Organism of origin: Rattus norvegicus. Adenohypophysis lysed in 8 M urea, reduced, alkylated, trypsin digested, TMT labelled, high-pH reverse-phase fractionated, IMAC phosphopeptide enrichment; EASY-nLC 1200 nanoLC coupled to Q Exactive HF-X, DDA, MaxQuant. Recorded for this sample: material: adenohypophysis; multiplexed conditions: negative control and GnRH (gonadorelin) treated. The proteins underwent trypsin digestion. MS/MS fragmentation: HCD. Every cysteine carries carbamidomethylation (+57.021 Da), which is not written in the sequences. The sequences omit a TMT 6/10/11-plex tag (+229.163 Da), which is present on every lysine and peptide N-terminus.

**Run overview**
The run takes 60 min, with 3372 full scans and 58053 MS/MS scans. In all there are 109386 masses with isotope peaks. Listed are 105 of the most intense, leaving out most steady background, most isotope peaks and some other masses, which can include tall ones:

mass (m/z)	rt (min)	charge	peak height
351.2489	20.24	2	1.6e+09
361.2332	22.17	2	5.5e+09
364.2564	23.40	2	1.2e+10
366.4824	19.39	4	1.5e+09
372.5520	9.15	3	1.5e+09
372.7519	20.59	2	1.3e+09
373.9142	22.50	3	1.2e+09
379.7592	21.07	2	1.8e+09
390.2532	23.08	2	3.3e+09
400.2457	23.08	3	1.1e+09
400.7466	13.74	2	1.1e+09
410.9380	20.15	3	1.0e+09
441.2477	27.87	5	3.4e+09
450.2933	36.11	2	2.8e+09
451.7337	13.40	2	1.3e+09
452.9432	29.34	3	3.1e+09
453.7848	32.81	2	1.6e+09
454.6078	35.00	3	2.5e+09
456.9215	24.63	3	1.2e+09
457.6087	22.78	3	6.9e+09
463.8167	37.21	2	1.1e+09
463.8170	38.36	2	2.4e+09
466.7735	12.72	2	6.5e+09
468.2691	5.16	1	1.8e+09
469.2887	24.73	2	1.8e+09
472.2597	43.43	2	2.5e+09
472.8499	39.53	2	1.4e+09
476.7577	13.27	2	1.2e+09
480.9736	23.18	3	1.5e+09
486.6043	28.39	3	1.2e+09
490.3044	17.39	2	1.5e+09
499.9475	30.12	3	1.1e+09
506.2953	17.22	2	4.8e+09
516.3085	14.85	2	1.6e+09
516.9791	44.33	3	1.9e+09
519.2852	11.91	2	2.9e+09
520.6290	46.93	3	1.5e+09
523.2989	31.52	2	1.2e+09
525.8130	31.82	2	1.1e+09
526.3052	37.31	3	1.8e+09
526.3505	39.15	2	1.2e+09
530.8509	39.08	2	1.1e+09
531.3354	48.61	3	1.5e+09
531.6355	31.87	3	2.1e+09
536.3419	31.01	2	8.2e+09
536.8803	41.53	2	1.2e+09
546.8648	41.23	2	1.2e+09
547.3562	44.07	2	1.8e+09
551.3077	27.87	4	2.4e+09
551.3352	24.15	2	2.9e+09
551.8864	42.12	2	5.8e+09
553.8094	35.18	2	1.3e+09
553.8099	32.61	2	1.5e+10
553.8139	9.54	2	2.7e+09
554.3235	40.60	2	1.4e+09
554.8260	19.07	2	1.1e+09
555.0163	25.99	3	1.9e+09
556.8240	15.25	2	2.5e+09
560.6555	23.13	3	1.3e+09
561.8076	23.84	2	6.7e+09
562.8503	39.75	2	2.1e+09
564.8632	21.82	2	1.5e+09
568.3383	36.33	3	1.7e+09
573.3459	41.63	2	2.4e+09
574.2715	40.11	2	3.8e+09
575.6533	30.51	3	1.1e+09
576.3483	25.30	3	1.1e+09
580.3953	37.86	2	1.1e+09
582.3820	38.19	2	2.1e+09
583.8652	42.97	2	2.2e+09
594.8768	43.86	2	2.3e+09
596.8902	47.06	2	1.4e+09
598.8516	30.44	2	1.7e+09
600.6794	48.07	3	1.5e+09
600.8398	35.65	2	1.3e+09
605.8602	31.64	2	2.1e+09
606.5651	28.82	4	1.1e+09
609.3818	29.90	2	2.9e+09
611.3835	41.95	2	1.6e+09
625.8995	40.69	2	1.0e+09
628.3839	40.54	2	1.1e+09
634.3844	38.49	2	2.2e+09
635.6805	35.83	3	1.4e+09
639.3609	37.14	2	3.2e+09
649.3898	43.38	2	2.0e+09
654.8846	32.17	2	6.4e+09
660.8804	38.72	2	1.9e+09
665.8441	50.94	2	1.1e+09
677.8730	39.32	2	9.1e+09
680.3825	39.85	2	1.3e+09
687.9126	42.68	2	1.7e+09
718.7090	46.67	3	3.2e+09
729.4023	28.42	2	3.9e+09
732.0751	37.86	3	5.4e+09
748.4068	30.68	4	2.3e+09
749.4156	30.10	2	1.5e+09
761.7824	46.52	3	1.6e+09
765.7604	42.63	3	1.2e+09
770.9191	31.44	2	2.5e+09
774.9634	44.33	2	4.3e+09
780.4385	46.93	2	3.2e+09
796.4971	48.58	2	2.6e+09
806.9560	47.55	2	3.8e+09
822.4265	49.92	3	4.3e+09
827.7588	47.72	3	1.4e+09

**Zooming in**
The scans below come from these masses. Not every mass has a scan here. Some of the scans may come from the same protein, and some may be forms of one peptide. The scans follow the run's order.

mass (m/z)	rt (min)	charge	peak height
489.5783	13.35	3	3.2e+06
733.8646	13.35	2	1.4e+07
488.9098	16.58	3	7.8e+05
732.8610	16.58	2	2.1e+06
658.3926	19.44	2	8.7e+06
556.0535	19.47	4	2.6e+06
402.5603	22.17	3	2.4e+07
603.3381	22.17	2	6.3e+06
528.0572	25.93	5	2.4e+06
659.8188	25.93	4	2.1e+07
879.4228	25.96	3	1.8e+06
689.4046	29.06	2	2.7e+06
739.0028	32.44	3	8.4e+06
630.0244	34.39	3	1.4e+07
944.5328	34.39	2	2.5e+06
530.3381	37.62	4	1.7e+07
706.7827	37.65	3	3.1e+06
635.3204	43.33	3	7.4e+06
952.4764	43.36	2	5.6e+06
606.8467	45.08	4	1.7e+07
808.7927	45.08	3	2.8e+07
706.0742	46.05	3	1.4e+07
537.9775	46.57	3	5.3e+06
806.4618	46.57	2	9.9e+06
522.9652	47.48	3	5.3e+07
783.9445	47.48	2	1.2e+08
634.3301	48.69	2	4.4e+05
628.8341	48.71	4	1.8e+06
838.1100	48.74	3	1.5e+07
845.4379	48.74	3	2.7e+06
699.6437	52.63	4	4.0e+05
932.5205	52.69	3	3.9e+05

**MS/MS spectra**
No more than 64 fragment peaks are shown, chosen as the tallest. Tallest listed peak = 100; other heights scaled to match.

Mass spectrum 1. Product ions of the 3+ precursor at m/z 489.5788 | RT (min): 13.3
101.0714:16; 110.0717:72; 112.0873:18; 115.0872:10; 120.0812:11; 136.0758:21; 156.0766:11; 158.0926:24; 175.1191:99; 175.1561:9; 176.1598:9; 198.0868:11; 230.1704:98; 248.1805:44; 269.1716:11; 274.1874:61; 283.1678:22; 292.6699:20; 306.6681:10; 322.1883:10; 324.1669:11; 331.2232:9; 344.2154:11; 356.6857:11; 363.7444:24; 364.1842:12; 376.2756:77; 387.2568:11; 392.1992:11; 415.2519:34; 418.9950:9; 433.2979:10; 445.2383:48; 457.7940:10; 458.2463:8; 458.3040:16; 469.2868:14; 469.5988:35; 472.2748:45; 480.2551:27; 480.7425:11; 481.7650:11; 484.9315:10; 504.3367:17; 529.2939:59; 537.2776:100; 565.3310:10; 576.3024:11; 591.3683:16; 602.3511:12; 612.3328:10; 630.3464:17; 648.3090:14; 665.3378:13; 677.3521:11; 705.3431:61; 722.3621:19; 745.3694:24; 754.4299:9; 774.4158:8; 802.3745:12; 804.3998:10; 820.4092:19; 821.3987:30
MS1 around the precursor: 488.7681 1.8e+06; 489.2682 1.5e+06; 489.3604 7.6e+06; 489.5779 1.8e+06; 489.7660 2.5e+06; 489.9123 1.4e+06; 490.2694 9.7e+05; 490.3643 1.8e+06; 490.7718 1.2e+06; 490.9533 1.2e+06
Interpreted peaks:
  175.1191 y1
  322.1883 y2
  480.2551 y4
  537.2776 y5
  665.3378 y6
  722.3621 y7
  344.2154 b2
  415.2519 b3
  472.2748 b4
  529.2939 b5
  630.3464 b6
  745.3694 b7
  158.0926 y1-NH3
  648.3090 y6-NH3
  324.1669 y6-H2O(2+)
  705.3431 y7-NH3
  612.3328 b6-H2O
  387.2568 a3
  602.3511 a6
  101.0714 imm Q
  112.0873 imm R-NH3
  120.0812 imm F
  230.1704 cleaved tag
Candidate peptides:
- GGAGGTDGQGGTFR (very high)

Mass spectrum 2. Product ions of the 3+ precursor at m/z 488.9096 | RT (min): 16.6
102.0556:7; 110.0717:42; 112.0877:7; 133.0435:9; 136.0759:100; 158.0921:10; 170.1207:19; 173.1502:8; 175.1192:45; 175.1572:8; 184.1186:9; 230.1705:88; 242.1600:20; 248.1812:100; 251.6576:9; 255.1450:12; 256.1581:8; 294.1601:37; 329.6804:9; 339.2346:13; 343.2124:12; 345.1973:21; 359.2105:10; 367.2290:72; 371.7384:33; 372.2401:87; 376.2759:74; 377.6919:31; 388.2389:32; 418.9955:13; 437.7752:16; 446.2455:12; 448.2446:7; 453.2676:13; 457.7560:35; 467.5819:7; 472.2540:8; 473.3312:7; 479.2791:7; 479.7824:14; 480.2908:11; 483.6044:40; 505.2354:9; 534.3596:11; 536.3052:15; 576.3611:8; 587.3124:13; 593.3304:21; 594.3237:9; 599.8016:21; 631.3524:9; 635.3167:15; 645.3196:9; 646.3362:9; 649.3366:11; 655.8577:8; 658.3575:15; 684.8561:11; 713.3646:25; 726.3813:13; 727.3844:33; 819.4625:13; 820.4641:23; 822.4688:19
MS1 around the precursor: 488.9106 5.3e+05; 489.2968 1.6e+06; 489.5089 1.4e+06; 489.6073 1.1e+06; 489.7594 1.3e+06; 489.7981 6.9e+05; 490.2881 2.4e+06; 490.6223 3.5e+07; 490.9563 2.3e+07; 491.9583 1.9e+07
Interpreted peaks:
  175.1192 y1
  343.2124 y3
  472.2540 y4
  635.3167 y5
  388.2389 b2
  645.3196 b4
  158.0921 y1-NH3
  255.1450 y2-NH3
  102.0556 imm E
  112.0877 imm R-NH3
  133.0435 imm C(cam)
  136.0759 imm Y
  230.1705 cleaved tag
Candidate peptides:
- SAPCGQYEAPR (very high)

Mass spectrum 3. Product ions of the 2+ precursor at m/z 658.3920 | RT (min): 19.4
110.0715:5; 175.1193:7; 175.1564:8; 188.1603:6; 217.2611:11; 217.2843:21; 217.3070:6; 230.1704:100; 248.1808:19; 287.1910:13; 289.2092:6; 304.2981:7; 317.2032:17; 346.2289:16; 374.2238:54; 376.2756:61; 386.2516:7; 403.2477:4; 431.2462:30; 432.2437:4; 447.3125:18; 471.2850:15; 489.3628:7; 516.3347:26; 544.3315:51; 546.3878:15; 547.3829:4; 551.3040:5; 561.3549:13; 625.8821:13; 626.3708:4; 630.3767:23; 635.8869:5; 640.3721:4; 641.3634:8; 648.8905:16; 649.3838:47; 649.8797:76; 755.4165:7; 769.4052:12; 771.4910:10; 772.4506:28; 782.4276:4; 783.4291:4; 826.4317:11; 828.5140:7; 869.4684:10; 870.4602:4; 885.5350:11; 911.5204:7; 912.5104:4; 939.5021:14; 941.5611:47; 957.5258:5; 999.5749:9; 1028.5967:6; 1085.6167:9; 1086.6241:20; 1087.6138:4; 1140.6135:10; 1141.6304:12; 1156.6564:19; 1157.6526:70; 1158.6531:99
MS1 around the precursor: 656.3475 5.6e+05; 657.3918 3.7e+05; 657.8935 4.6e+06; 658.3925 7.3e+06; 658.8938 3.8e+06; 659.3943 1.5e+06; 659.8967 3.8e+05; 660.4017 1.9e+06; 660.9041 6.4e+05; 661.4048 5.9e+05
Interpreted peaks:
  376.2756 y1
  447.3125 y2
  561.3549 y3
  772.4506 y5
  885.5350 y6
  999.5749 y7
  317.2032 b1
  431.2462 b2
  544.3315 b3
  869.4684 b6
  289.2092 a1
  403.2477 a2
  516.3347 a3
  649.3838 parent-H2O(2+)
  649.8797 parent-NH3(2+)
  230.1704 cleaved tag
Candidate peptides:
- SNLNPNAK (very high)

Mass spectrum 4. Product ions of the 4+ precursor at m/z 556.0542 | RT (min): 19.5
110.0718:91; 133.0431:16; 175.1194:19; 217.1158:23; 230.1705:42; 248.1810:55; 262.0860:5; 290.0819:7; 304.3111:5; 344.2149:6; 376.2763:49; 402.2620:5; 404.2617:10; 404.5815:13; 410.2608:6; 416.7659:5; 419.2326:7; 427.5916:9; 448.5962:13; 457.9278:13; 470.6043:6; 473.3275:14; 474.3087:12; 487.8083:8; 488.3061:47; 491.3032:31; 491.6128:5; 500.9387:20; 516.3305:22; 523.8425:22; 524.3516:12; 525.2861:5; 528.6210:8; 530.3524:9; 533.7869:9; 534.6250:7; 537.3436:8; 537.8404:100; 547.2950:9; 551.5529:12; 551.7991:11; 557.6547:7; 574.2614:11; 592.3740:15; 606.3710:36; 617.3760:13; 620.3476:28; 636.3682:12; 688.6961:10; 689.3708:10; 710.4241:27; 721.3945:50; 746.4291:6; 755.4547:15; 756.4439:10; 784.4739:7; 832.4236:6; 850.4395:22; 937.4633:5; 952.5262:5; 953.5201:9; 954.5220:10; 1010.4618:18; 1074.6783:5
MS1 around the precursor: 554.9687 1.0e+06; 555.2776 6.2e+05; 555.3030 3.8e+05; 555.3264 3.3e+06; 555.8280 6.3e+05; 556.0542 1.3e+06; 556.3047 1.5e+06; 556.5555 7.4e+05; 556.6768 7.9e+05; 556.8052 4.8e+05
Interpreted peaks:
  376.2763 y1
  491.3032 y2
  620.3476 y3
  721.3945 y4
  850.4395 y5
  1010.4618 y6
  574.2614 y7(2+)
  404.2617 b3(2+)
  488.3061 b5(2+)
  1074.6783 b6
  537.8404 b6(2+)
  606.3710 b7(2+)
  404.5815 b7(3+)
  457.9278 b8(3+)
  500.9387 b9(3+)
  534.6250 b10(3+)
  832.4236 y5-H2O
  551.5529 parent-H2O(4+)
  551.7991 parent-NH3(4+)
  262.0860 internal CE-CO
  290.0819 internal CE
  110.0718 imm H
  133.0431 imm C(cam)
  230.1705 cleaved tag
Candidate peptides:
- GKYPAVHCETEDK (very high)

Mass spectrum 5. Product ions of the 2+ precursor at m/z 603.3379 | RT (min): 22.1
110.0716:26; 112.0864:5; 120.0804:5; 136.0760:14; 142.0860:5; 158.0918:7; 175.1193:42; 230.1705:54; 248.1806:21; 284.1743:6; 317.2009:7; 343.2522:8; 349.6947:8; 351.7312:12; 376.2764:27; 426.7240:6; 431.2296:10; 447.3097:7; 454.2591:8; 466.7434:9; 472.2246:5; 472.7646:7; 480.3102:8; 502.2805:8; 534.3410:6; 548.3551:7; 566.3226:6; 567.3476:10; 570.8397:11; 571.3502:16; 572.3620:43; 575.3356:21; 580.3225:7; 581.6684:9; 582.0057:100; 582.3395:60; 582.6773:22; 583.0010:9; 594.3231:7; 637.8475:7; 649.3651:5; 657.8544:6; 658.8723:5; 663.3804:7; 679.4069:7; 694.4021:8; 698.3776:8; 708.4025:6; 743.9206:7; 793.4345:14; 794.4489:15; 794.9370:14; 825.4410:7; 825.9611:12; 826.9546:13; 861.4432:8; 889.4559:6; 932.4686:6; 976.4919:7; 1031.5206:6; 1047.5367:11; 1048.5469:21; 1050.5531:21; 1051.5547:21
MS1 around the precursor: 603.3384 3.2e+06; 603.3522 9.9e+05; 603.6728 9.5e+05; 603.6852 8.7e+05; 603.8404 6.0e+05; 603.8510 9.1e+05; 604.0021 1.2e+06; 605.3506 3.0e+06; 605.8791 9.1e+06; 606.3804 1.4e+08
Interpreted peaks:
  175.1193 y1
  889.4559 y7
  317.2009 b1
  454.2591 b2
  567.3476 b3
  698.3776 b4
  349.6947 b4(2+)
  861.4432 b5
  431.2296 b5(2+)
  932.4686 b6
  466.7434 b6(2+)
  158.0918 y1-NH3
  594.3231 parent-H2O(2+)
  110.0716 imm H
  112.0864 imm R-NH3
  136.0760 imm Y
  230.1705 cleaved tag
Candidate peptides:
- SHLMYAVR (high)
- SHLM[Oxidation]FAVR (very low)

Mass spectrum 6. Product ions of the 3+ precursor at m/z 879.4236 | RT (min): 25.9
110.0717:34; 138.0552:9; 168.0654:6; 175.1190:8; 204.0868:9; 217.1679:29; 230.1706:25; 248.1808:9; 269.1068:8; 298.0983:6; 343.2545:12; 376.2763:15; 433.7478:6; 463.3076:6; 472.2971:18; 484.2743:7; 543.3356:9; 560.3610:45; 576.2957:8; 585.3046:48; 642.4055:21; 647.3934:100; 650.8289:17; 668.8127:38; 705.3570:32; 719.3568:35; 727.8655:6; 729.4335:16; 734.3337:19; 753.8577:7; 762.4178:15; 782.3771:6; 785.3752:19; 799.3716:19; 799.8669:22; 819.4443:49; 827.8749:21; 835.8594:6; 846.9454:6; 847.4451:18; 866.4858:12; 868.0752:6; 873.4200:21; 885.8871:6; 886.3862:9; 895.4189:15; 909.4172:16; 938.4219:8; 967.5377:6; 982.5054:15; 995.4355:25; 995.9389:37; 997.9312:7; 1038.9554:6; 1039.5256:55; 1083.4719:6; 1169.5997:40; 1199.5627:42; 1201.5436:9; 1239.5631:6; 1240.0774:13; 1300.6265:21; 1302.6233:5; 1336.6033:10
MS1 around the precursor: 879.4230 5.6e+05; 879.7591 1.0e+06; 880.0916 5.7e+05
Interpreted peaks:
  376.2763 y1
  463.3076 y2
  560.3610 y3
  647.3934 y4
  762.4178 y5
  819.4443 y6
  982.5054 y7
  1039.5256 y8
  1199.5627 y9
  1336.6033 y10
  668.8127 y10(2+)
  734.3337 y11(2+)
  885.8871 y14(2+)
  997.9312 y16(2+)
  343.2545 b1
  472.2971 b2
  543.3356 b3
  642.4055 b4
  729.4335 b5
  866.4858 b6
  433.7478 b6(2+)
  967.5377 b7
  484.2743 b7(2+)
  1169.5997 b9
  585.3046 b9(2+)
  1300.6265 b10
  650.8289 b10(2+)
  719.3568 b11(2+)
  799.3716 b12(2+)
  827.8749 b13(2+)
  909.4172 b14(2+)
  995.4355 b16(2+)
  1038.9554 b17(2+)
  576.2957 b9-H2O(2+)
  873.4200 parent-H2O(3+)
  269.1068 internal MH
  298.0983 internal HC
  110.0717 imm H
  230.1706 cleaved tag
  799.8669 b12(2+) iso1
  886.3862 y14(2+) iso1
  995.9389 b16(2+) iso1
Candidate peptides:
- LEAVSHTSDMHCGYGDSPSK (very high)

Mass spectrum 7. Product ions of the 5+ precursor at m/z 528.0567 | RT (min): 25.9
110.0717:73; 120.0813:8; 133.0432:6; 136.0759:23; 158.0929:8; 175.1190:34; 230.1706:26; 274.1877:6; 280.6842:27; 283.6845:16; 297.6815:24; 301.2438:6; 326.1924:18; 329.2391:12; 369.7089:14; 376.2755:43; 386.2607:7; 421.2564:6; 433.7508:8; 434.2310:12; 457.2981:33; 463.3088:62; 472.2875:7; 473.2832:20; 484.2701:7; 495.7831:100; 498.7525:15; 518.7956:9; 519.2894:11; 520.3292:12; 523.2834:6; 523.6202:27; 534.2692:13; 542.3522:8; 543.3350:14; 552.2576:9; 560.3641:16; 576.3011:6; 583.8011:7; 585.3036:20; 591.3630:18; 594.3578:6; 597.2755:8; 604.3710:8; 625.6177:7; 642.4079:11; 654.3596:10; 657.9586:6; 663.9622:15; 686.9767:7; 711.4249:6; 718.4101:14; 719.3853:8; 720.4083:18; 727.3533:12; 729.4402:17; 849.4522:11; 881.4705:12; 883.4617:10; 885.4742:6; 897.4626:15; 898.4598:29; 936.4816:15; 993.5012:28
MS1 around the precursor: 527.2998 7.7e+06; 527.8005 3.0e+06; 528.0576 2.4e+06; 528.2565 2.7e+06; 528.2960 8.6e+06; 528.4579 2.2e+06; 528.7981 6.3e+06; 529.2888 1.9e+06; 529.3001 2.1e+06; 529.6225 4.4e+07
The same neutral mass as scan 6, at another charge and at about the same time. Shared peaks include scan 6's b4, b5, b6(2+), b7(2+), b9(2+), y1, y2 and y3.
Interpreted peaks:
  376.2755 y1
  463.3088 y2
  560.3641 y3
  280.6842 y3(2+)
  543.3350 b3
  642.4079 b4
  729.4402 b5
  433.7508 b6(2+)
  484.2701 b7(2+)
  585.3036 b9(2+)
  552.2576 b13(3+)
  625.6177 b15(3+)
  663.9622 b16(3+)
  542.3522 y3-H2O
  711.4249 b5-H2O
  576.3011 b9-H2O(2+)
  110.0717 imm H
  133.0432 imm C(cam)
  136.0759 imm Y
  230.1706 cleaved tag
Candidate peptides:
- LEAVSHTSDMHCGYGDSPSK (very high)

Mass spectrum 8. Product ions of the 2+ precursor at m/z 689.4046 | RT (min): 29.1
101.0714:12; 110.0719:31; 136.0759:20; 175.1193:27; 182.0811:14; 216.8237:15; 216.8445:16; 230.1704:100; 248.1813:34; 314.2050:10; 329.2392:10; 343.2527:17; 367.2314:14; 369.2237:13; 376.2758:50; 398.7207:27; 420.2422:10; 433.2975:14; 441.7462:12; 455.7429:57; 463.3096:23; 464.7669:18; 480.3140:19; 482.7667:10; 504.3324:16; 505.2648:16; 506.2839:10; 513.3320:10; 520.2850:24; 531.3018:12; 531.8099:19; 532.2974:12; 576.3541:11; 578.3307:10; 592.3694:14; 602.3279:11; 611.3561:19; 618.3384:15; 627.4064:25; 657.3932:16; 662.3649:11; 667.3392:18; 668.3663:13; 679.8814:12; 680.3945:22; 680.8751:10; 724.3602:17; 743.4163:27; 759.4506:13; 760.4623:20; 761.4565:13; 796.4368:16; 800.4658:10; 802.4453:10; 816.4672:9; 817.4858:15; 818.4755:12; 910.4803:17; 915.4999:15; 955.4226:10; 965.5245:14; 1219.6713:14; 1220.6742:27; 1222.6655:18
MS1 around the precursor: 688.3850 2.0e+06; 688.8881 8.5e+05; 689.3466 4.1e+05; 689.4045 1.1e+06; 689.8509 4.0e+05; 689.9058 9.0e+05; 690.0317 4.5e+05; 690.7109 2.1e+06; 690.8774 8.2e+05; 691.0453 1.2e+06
Interpreted peaks:
  376.2758 y1
  463.3096 y2
  578.3307 y3
  343.2527 b1
  800.4658 b5
  915.4999 b6
  680.3945 parent-H2O(2+)
  101.0714 imm Q
  230.1704 cleaved tag
Candidate peptides:
- IQTIDDSK (high)

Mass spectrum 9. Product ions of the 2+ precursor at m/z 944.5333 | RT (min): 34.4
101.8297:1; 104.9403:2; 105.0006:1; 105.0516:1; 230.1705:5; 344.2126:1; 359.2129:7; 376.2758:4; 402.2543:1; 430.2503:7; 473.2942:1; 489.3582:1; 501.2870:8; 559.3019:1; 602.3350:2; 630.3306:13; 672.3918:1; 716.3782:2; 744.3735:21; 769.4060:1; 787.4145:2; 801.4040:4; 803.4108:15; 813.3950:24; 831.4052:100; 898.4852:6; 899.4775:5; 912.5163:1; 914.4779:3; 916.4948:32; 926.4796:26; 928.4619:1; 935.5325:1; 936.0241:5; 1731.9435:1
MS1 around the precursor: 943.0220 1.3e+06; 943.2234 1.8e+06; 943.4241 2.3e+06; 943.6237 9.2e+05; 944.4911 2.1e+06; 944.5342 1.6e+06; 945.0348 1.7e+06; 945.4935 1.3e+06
Interpreted peaks:
  376.2758 y1
  489.3582 y2
  344.2126 b1
  559.3019 b3
  672.3918 b4
  935.5325 parent-H2O(2+)
  936.0241 parent-NH3(2+)
  230.1705 cleaved tag
Candidate peptides:
- NSQLEQENNLLK (high)

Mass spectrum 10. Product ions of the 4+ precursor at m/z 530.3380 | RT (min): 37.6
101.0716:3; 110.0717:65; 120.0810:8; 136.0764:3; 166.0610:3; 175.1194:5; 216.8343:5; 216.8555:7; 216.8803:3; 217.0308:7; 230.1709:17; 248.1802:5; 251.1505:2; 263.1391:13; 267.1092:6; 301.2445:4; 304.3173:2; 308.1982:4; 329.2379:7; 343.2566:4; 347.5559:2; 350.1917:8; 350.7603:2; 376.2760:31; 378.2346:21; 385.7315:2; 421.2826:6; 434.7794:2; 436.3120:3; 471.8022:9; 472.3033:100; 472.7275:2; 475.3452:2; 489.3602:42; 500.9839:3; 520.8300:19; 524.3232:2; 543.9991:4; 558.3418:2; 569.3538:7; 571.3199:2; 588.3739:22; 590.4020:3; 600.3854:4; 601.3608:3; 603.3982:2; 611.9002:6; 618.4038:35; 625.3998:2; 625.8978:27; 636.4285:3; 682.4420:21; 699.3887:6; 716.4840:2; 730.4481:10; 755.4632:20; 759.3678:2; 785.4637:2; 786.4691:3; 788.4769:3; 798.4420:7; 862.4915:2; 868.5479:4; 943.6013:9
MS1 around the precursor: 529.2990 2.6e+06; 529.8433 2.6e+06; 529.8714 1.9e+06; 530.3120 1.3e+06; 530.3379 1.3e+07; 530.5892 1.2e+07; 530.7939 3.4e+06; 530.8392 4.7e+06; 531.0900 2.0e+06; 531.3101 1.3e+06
Interpreted peaks:
  376.2760 y1
  489.3602 y2
  618.4038 y3
  755.4632 y4
  378.2346 y4(2+)
  868.5479 y5
  434.7794 y5(2+)
  588.3739 y8(2+)
  343.2566 b1
  350.7603 b2(2+)
  943.6013 b4
  472.3033 b4(2+)
  520.8300 b5(2+)
  569.3538 b6(2+)
  625.8978 b7(2+)
  682.4420 b8(2+)
  500.9839 b9(3+)
  543.9991 b10(3+)
  251.1505 internal IH
  267.1092 internal HE
  308.1982 internal PPI
  421.2826 internal PPII
  558.3418 internal PPIIH
  101.0716 imm Q
  110.0717 imm H
  230.1709 cleaved tag
Candidate peptides:
- LKQDPPIIHELK (very high)

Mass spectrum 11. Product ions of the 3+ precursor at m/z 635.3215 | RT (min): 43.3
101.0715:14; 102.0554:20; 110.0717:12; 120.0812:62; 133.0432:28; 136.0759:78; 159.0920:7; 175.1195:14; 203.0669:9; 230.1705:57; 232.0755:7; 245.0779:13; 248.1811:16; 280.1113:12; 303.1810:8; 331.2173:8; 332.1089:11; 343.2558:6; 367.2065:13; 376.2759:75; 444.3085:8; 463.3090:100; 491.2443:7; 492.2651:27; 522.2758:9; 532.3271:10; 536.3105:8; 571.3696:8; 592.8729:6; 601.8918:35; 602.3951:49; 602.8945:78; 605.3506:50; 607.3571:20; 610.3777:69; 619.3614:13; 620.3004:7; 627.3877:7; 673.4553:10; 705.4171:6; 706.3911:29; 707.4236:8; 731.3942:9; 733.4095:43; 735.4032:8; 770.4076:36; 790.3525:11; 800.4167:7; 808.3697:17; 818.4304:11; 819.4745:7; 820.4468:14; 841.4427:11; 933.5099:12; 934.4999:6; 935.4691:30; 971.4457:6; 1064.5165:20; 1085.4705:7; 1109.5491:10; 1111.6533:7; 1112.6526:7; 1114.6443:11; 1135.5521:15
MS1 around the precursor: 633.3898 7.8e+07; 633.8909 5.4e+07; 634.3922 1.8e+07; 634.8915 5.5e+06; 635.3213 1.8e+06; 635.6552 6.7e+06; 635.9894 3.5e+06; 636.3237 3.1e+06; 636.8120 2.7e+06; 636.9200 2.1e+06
Interpreted peaks:
  175.1195 y1
  532.3271 y4
  619.3614 y5
  706.3911 y6
  819.4745 y7
  933.5099 y8
  331.2173 b1
  491.2443 b2
  620.3004 b3
  808.3697 b5
  971.4457 b6
  1085.4705 b7
  790.3525 b5-H2O
  102.0554 imm E
  120.0812 imm F
  133.0432 imm C(cam)
  136.0759 imm Y
  230.1705 cleaved tag
Candidate peptides:
- TCESTYNLSSPFLR (very high)

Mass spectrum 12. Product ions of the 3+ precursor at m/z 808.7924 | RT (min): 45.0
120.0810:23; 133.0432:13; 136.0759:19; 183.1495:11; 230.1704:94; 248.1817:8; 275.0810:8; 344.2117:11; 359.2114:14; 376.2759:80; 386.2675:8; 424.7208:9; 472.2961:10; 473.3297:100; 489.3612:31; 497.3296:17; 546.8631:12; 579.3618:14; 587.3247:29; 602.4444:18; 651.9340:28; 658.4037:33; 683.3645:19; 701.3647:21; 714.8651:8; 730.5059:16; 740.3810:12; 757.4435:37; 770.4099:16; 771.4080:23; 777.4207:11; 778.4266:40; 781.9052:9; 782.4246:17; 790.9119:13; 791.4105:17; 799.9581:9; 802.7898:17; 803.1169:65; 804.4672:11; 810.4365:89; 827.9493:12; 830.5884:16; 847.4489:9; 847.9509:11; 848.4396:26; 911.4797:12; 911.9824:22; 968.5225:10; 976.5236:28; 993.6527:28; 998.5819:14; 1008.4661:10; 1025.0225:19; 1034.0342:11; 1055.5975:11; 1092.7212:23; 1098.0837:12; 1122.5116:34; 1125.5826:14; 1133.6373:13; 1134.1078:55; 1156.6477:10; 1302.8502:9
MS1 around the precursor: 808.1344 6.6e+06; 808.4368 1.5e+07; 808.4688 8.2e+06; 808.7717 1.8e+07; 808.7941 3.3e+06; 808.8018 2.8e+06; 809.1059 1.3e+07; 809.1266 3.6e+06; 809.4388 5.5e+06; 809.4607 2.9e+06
Interpreted peaks:
  376.2759 y1
  473.3297 y2
  830.5884 y3
  993.6527 y4
  497.3296 y4(2+)
  1092.7212 y5
  546.8631 y5(2+)
  1302.8502 y7
  651.9340 y7(2+)
  359.2114 b1
  472.2961 b2
  587.3247 b3
  701.3647 b4
  848.4396 b5
  1008.4661 b6
  1122.5116 b7
  976.5236 b12(2+)
  968.5225 y12-NH3(2+)
  683.3645 b4-H2O
  802.7898 parent-H2O(3+)
  803.1169 parent-NH3(3+)
  275.0810 internal CN
  120.0810 imm F
  133.0432 imm C(cam)
  136.0759 imm Y
  230.1704 cleaved tag
Candidate peptides:
- ELDNFCNPIVYKPK (very high)

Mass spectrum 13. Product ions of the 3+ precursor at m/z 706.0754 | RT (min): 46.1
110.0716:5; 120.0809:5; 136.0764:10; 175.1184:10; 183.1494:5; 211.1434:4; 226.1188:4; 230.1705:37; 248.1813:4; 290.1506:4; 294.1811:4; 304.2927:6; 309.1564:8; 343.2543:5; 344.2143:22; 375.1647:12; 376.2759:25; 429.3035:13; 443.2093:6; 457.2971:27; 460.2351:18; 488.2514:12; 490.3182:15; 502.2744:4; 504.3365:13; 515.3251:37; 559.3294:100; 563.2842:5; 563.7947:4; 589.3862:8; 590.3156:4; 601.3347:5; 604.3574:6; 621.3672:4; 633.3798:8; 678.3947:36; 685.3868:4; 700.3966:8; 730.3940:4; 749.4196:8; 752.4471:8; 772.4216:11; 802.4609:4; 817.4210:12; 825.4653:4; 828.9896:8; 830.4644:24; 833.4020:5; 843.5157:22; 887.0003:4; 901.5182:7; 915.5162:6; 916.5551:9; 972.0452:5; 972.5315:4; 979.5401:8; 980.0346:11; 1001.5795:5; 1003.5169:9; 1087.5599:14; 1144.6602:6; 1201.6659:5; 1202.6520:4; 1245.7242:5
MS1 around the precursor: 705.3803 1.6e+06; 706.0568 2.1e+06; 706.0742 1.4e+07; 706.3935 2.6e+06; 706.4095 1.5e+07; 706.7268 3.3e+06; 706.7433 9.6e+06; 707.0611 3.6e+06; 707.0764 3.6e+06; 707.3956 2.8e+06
Interpreted peaks:
  175.1184 y1
  460.2351 y4
  916.5551 y6
  515.3251 y7(2+)
  1144.6602 y8
  1245.7242 y9
  830.4644 y13(2+)
  887.0003 y14(2+)
  344.2143 b1
  457.2971 b2
  685.3868 b4
  772.4216 b5
  972.5315 b7
  1087.5599 b8
  828.9896 b11(2+)
  443.2093 y4-NH3
  429.3035 a2
  700.3966 parent-NH3(3+)
  230.1705 cleaved tag
Candidate peptides:
- NIPMSVTDIVKPGMR (very high)

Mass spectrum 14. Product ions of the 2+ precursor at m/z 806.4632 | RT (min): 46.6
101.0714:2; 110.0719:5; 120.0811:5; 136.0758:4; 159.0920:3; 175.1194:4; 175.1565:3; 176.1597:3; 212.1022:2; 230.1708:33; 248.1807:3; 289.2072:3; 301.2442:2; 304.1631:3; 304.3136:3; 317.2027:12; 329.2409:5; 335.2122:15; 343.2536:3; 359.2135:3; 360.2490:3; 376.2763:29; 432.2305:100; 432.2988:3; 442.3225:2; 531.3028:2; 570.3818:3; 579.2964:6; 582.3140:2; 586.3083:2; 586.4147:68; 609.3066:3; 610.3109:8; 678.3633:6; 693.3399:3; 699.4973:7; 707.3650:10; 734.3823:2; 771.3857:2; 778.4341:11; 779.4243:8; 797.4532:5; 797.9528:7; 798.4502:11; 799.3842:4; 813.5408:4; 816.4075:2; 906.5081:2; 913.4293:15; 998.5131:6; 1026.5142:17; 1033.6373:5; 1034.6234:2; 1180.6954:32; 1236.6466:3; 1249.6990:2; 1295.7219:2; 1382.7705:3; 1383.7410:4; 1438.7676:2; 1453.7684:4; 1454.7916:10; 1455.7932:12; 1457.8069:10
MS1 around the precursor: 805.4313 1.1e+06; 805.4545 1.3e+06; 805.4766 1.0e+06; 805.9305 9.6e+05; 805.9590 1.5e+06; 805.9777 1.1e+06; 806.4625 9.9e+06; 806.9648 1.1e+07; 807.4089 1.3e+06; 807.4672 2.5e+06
Interpreted peaks:
  376.2763 y1
  586.4147 y3
  699.4973 y4
  813.5408 y5
  1180.6954 y8
  1295.7219 y9
  317.2027 b1
  432.2305 b2
  579.2964 b3
  799.3842 b5
  913.4293 b6
  1026.5142 b7
  1236.6466 b9
  289.2072 a1
  771.3857 a5
  998.5131 a7
  797.4532 parent-H2O(2+)
  797.9528 parent-NH3(2+)
  120.0811 imm F
  136.0758 imm Y
  230.1708 cleaved tag
  798.4502 parent-NH3(2+) iso1
Candidate peptides:
- SN[Deamidated]FGYNIPLK (very high)

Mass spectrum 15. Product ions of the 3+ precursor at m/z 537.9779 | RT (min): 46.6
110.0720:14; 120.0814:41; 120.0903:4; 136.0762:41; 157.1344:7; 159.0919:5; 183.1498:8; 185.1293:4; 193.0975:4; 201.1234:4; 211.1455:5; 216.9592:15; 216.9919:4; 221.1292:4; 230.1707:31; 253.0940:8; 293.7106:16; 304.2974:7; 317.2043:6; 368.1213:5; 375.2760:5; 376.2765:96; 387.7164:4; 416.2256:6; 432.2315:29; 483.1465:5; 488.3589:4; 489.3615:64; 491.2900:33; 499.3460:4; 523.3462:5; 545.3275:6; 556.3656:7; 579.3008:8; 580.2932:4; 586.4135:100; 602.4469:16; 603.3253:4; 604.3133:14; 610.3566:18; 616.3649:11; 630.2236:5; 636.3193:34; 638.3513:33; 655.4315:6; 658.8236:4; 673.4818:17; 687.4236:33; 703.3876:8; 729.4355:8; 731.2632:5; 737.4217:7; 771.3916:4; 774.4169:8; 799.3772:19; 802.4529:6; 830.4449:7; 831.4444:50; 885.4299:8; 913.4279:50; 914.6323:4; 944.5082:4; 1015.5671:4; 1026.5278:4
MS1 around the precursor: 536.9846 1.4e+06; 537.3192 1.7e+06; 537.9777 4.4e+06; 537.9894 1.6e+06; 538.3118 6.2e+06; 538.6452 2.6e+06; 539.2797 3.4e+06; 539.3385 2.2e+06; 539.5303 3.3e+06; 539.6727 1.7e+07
The same neutral mass as scan 14, in a different charge state and at about the same time. Shared peaks include that scan's b1, b2, b3, b5, b6, b7, y1 and y3.
Interpreted peaks:
  376.2765 y1
  489.3615 y2
  586.4135 y3
  293.7106 y3(2+)
  317.2043 b1
  432.2315 b2
  579.3008 b3
  636.3193 b4
  799.3772 b5
  913.4279 b6
  1026.5278 b7
  771.3916 a5
  885.4299 a6
  183.1498 internal IP-CO
  211.1455 internal IP
  120.0814 imm F
  136.0762 imm Y
  230.1707 cleaved tag
Candidate peptides:
- SN[Deamidated]FGYNIPLK (very high)

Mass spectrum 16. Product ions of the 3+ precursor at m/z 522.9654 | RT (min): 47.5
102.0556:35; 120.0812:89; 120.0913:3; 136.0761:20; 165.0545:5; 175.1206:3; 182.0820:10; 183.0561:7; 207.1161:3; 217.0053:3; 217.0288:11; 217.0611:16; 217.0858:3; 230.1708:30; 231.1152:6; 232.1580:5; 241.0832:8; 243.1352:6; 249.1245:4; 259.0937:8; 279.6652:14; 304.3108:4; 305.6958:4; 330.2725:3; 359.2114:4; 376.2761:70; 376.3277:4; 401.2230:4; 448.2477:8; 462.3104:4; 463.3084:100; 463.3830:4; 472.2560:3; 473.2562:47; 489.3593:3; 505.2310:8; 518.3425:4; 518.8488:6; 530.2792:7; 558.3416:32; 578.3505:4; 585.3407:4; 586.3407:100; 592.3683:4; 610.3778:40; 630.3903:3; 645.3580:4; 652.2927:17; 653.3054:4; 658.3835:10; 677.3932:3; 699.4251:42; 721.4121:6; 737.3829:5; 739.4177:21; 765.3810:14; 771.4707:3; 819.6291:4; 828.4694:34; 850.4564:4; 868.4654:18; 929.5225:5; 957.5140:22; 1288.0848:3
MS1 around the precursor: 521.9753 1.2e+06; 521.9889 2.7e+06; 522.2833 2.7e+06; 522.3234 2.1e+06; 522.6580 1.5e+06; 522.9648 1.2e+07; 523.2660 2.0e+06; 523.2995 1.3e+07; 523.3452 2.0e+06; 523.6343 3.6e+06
Interpreted peaks:
  376.2761 y1
  463.3084 y2
  232.1580 y2(2+)
  610.3778 y3
  305.6958 y3(2+)
  739.4177 y4
  868.4654 y5
  359.2114 b1
  473.2562 b2
  586.3407 b3
  699.4251 b4
  828.4694 b5
  957.5140 b6
  592.3683 y3-H2O
  721.4121 y4-H2O
  850.4564 y5-H2O
  558.3416 a3
  241.0832 internal EE-H2O
  243.1352 internal LE
  259.0937 internal EE
  102.0556 imm E
  120.0812 imm F
  230.1708 cleaved tag
Candidate peptides:
- ENILEEFSK (very high)

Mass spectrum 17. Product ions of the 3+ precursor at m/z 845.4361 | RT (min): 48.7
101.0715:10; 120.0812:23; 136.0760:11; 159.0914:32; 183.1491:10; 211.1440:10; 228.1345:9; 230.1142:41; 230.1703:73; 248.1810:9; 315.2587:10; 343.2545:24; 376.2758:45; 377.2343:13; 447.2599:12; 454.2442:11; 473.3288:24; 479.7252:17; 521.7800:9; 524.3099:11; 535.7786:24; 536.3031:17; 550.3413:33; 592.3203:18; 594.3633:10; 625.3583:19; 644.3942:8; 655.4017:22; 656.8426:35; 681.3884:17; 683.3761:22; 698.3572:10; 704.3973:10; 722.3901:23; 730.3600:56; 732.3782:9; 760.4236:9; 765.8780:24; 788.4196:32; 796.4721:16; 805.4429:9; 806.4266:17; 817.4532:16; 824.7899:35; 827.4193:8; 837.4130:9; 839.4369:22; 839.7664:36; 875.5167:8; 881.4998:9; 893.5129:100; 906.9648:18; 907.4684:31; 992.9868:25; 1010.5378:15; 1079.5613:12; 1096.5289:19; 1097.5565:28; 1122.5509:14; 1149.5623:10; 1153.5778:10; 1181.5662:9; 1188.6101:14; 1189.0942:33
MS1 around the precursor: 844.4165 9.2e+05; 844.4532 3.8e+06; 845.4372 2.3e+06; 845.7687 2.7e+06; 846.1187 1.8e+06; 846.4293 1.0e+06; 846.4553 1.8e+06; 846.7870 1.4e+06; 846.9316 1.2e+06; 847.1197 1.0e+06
Interpreted peaks: none made
Candidate peptides: not identified

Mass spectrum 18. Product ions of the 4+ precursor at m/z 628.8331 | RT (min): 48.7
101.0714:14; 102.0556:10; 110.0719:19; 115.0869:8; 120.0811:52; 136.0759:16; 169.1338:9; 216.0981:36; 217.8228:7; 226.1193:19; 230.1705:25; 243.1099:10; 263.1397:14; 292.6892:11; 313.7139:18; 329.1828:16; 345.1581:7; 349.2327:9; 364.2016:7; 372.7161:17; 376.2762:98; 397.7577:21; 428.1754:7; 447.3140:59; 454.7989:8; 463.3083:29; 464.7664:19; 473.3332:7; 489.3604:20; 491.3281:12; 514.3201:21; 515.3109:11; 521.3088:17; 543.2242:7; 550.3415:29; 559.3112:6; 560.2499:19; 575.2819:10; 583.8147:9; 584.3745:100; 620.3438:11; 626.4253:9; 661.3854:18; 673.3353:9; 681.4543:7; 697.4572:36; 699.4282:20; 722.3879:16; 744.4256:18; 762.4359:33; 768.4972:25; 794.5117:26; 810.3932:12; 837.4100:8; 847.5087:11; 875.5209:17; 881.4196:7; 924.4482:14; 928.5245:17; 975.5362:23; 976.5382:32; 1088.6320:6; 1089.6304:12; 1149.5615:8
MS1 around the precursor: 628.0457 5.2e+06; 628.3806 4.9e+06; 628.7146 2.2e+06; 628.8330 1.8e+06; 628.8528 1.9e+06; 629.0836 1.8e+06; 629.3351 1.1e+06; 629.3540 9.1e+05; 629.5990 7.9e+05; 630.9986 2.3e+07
Interpreted peaks:
  376.2762 y1
  463.3083 y2
  550.3415 y3
  722.3879 y5
  837.4100 y6
  924.4482 y7
  1149.5615 y9
  575.2819 y9(2+)
  514.3201 b3
  661.3854 b4
  762.4359 b5
  875.5209 b6
  810.3932 y13-H2O(2+)
  744.4256 b5-H2O
  428.1754 internal PQSD
  101.0714 imm Q
  120.0811 imm F
  230.1705 cleaved tag
Candidate peptides:
- IGNFTIQNVFPQSDGDSSK (very high)

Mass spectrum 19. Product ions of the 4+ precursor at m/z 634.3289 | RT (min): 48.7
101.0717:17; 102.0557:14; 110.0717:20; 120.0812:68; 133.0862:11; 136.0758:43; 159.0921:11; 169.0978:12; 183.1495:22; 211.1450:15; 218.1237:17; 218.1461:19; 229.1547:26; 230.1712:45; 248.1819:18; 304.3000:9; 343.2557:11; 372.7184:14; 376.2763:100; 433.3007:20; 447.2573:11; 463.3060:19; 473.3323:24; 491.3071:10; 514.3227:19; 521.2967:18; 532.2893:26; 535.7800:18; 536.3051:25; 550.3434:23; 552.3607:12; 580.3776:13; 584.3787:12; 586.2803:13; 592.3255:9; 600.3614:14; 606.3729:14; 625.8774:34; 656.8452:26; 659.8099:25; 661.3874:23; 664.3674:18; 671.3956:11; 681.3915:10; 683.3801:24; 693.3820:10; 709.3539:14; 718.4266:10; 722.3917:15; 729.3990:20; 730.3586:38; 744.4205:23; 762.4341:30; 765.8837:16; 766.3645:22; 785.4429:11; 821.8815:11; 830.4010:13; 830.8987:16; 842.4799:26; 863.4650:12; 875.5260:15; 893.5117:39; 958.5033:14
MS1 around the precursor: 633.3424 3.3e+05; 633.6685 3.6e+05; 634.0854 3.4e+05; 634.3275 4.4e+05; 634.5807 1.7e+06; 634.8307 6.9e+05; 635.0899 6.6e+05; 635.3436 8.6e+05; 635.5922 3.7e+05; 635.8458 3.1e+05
Against scan 18, the neutral mass is about 21.98 Da heavier. The peaks in common include scan 18's b3, b4, b5, b6, y1, y2, y3 and y5. Shifted by that mass, divided by the ion's charge: scan 18's y9(2+) to 586.2803.
Interpreted peaks:
  376.2763 y1
  463.3060 y2
  550.3434 y3
  722.3917 y5
  586.2803 y9(2+)
  659.8099 y10(2+)
  709.3539 y11(2+)
  766.3645 y12(2+)
  830.4010 y13(2+)
  343.2557 b1
  514.3227 b3
  661.3874 b4
  762.4341 b5
  875.5260 b6
  821.8815 y13-NH3(2+)
  744.4205 b5-H2O
  101.0717 imm Q
  120.0812 imm F
  230.1712 cleaved tag
  830.8987 y13(2+) iso1
Candidate peptides:
- IGNFTIQNVFPQSDGDSSK and a sodium ion in place of a proton (+21.982 Da), position not fixed by the fragments (high)

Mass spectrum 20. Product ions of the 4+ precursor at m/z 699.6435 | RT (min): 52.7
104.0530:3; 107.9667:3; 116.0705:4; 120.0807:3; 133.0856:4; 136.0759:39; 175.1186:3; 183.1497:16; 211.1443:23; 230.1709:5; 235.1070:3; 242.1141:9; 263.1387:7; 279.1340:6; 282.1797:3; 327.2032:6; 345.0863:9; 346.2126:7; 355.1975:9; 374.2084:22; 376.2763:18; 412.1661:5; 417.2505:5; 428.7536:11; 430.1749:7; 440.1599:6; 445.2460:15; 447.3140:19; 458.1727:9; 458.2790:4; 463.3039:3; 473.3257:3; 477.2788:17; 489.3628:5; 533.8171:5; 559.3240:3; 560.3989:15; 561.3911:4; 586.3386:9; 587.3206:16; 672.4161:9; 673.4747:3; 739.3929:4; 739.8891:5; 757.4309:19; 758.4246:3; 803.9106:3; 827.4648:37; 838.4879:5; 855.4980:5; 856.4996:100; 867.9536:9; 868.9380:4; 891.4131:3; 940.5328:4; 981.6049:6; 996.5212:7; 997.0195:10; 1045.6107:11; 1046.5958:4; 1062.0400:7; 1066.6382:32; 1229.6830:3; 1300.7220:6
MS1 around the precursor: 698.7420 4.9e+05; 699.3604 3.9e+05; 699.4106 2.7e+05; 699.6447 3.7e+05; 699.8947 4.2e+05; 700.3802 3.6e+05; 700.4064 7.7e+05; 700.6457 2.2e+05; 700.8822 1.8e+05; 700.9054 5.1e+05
Interpreted peaks:
  376.2763 y1
  447.3140 y2
  560.3989 y3
  739.3929 b10(2+)
  867.9536 b12(2+)
  996.5212 b15(2+)
  1062.0400 b16(2+)
  104.0530 imm M
  120.0807 imm F
  136.0759 imm Y
  230.1709 cleaved tag
  739.8891 b10(2+) iso1
  997.0195 b15(2+) iso1
Candidate peptides:
- YLEEERPFAIEQVTGMLLAK (high)

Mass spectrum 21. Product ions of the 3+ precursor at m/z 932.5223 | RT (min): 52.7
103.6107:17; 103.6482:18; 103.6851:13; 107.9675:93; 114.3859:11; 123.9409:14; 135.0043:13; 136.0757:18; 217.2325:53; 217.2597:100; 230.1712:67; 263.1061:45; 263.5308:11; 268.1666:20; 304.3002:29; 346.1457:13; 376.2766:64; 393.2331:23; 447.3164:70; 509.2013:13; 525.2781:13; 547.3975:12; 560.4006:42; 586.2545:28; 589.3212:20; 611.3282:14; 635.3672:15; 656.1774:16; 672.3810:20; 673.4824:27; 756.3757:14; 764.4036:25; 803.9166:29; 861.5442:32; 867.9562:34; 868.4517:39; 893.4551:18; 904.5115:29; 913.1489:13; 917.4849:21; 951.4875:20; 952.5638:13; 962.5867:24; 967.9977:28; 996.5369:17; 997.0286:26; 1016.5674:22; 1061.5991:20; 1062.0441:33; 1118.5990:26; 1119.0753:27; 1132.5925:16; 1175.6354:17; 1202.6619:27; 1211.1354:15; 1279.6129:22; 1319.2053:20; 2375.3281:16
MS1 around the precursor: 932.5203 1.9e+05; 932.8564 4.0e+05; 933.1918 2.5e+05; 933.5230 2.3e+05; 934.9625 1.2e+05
Same neutral mass as scan 20, in a different charge state and at about the same time. Recurring here: that scan's b12(2+), b15(2+), b16(2+), y1, y2 and y3.
Interpreted peaks:
  376.2766 y1
  447.3164 y2
  560.4006 y3
  673.4824 y4
  861.5442 y6
  962.5867 y7
  1016.5674 y16(2+)
  393.2331 b1
  635.3672 b3
  764.4036 b4
  893.4551 b5
  525.2781 b6(2+)
  803.9166 b11(2+)
  867.9562 b12(2+)
  917.4849 b13(2+)
  967.9977 b14(2+)
  996.5369 b15(2+)
  1062.0441 b16(2+)
  1118.5990 b17(2+)
  136.0757 imm Y
  230.1712 cleaved tag
  868.4517 b12(2+) iso1
Candidate peptides:
- YLEEERPFAIEQVTGMLLAK (very high)

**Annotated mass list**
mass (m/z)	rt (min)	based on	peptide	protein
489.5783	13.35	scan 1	GGAGGTDGQGGTFR	Dnajb4
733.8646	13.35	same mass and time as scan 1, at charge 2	GGAGGTDGQGGTFR	Dnajb4
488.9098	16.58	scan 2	SAPCGQYEAPR	Nbr1
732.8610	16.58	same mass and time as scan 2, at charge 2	SAPCGQYEAPR	Nbr1
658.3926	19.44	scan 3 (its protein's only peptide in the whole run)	SNLNPNAK	Paip2 (rests on one peptide)
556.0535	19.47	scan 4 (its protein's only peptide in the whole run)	GKYPAVHCETEDK	Slc15a2 (rests on one peptide)
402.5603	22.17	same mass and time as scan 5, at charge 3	SHLMYAVR	Tsc22d1
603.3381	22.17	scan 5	SHLMYAVR	Tsc22d1
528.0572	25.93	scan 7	LEAVSHTSDMHCGYGDSPSK	Cap1
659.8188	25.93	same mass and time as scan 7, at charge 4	LEAVSHTSDMHCGYGDSPSK	Cap1
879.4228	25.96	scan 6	LEAVSHTSDMHCGYGDSPSK	Cap1
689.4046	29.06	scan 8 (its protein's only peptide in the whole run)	IQTIDDSK	Zfp655 (rests on one peptide)
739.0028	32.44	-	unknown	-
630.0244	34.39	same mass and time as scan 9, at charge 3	NSQLEQENNLLK	Tsc22d1
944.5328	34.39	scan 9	NSQLEQENNLLK	Tsc22d1
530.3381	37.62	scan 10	LKQDPPIIHELK	Dnajb4
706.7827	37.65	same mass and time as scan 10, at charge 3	LKQDPPIIHELK	Dnajb4
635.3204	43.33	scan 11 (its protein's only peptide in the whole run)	TCESTYNLSSPFLR	Psmg1 (rests on one peptide)
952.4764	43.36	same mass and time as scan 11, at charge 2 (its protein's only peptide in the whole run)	TCESTYNLSSPFLR	Psmg1 (rests on one peptide)
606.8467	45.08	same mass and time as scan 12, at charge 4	ELDNFCNPIVYKPK	Hspa4l
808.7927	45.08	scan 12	ELDNFCNPIVYKPK	Hspa4l
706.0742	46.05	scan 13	NIPMSVTDIVKPGMR	Dnajb4
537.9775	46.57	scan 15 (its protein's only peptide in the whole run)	SN[Deamidated]FGYNIPLK	Psma3 (rests on one peptide)
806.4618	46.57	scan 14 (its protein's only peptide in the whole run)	SN[Deamidated]FGYNIPLK	Psma3 (rests on one peptide)
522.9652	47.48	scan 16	ENILEEFSK	Hnrnpr
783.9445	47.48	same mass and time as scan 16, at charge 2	ENILEEFSK	Hnrnpr
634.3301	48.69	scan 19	IGNFTIQNVFPQSDGDSSK + a sodium ion in place of a proton (+21.982 Da) (site open)	Hspa4l
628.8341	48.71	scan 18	IGNFTIQNVFPQSDGDSSK	Hspa4l
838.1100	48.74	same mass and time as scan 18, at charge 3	IGNFTIQNVFPQSDGDSSK	Hspa4l
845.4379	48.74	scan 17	unknown	-
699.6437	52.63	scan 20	YLEEERPFAIEQVTGMLLAK	Hspa4l
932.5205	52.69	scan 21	YLEEERPFAIEQVTGMLLAK	Hspa4l

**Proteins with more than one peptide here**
- Scans 1, 10 and 13: 3 peptides of DnaJ (Hsp40) homolog, subfamily B, member 4 (Dnajb4, A0A9K3Y755). These scans cover residues 74-87, 154-165 and 276-290 of its 337 residues.
- Scans 5 and 9: 2 peptides of TSC22 domain family protein 1 (Tsc22d1, P62501). These scans cover residues 970-977 and 994-1005 of its 1050 residues.
- Scans 12, 18, 19, 20 and 21: 3 peptides of Heat shock 70 kDa protein 4L (Hspa4l, F7F2F3). These scans cover residues 284-303, 638-656 and 956-969 of its 1017 residues.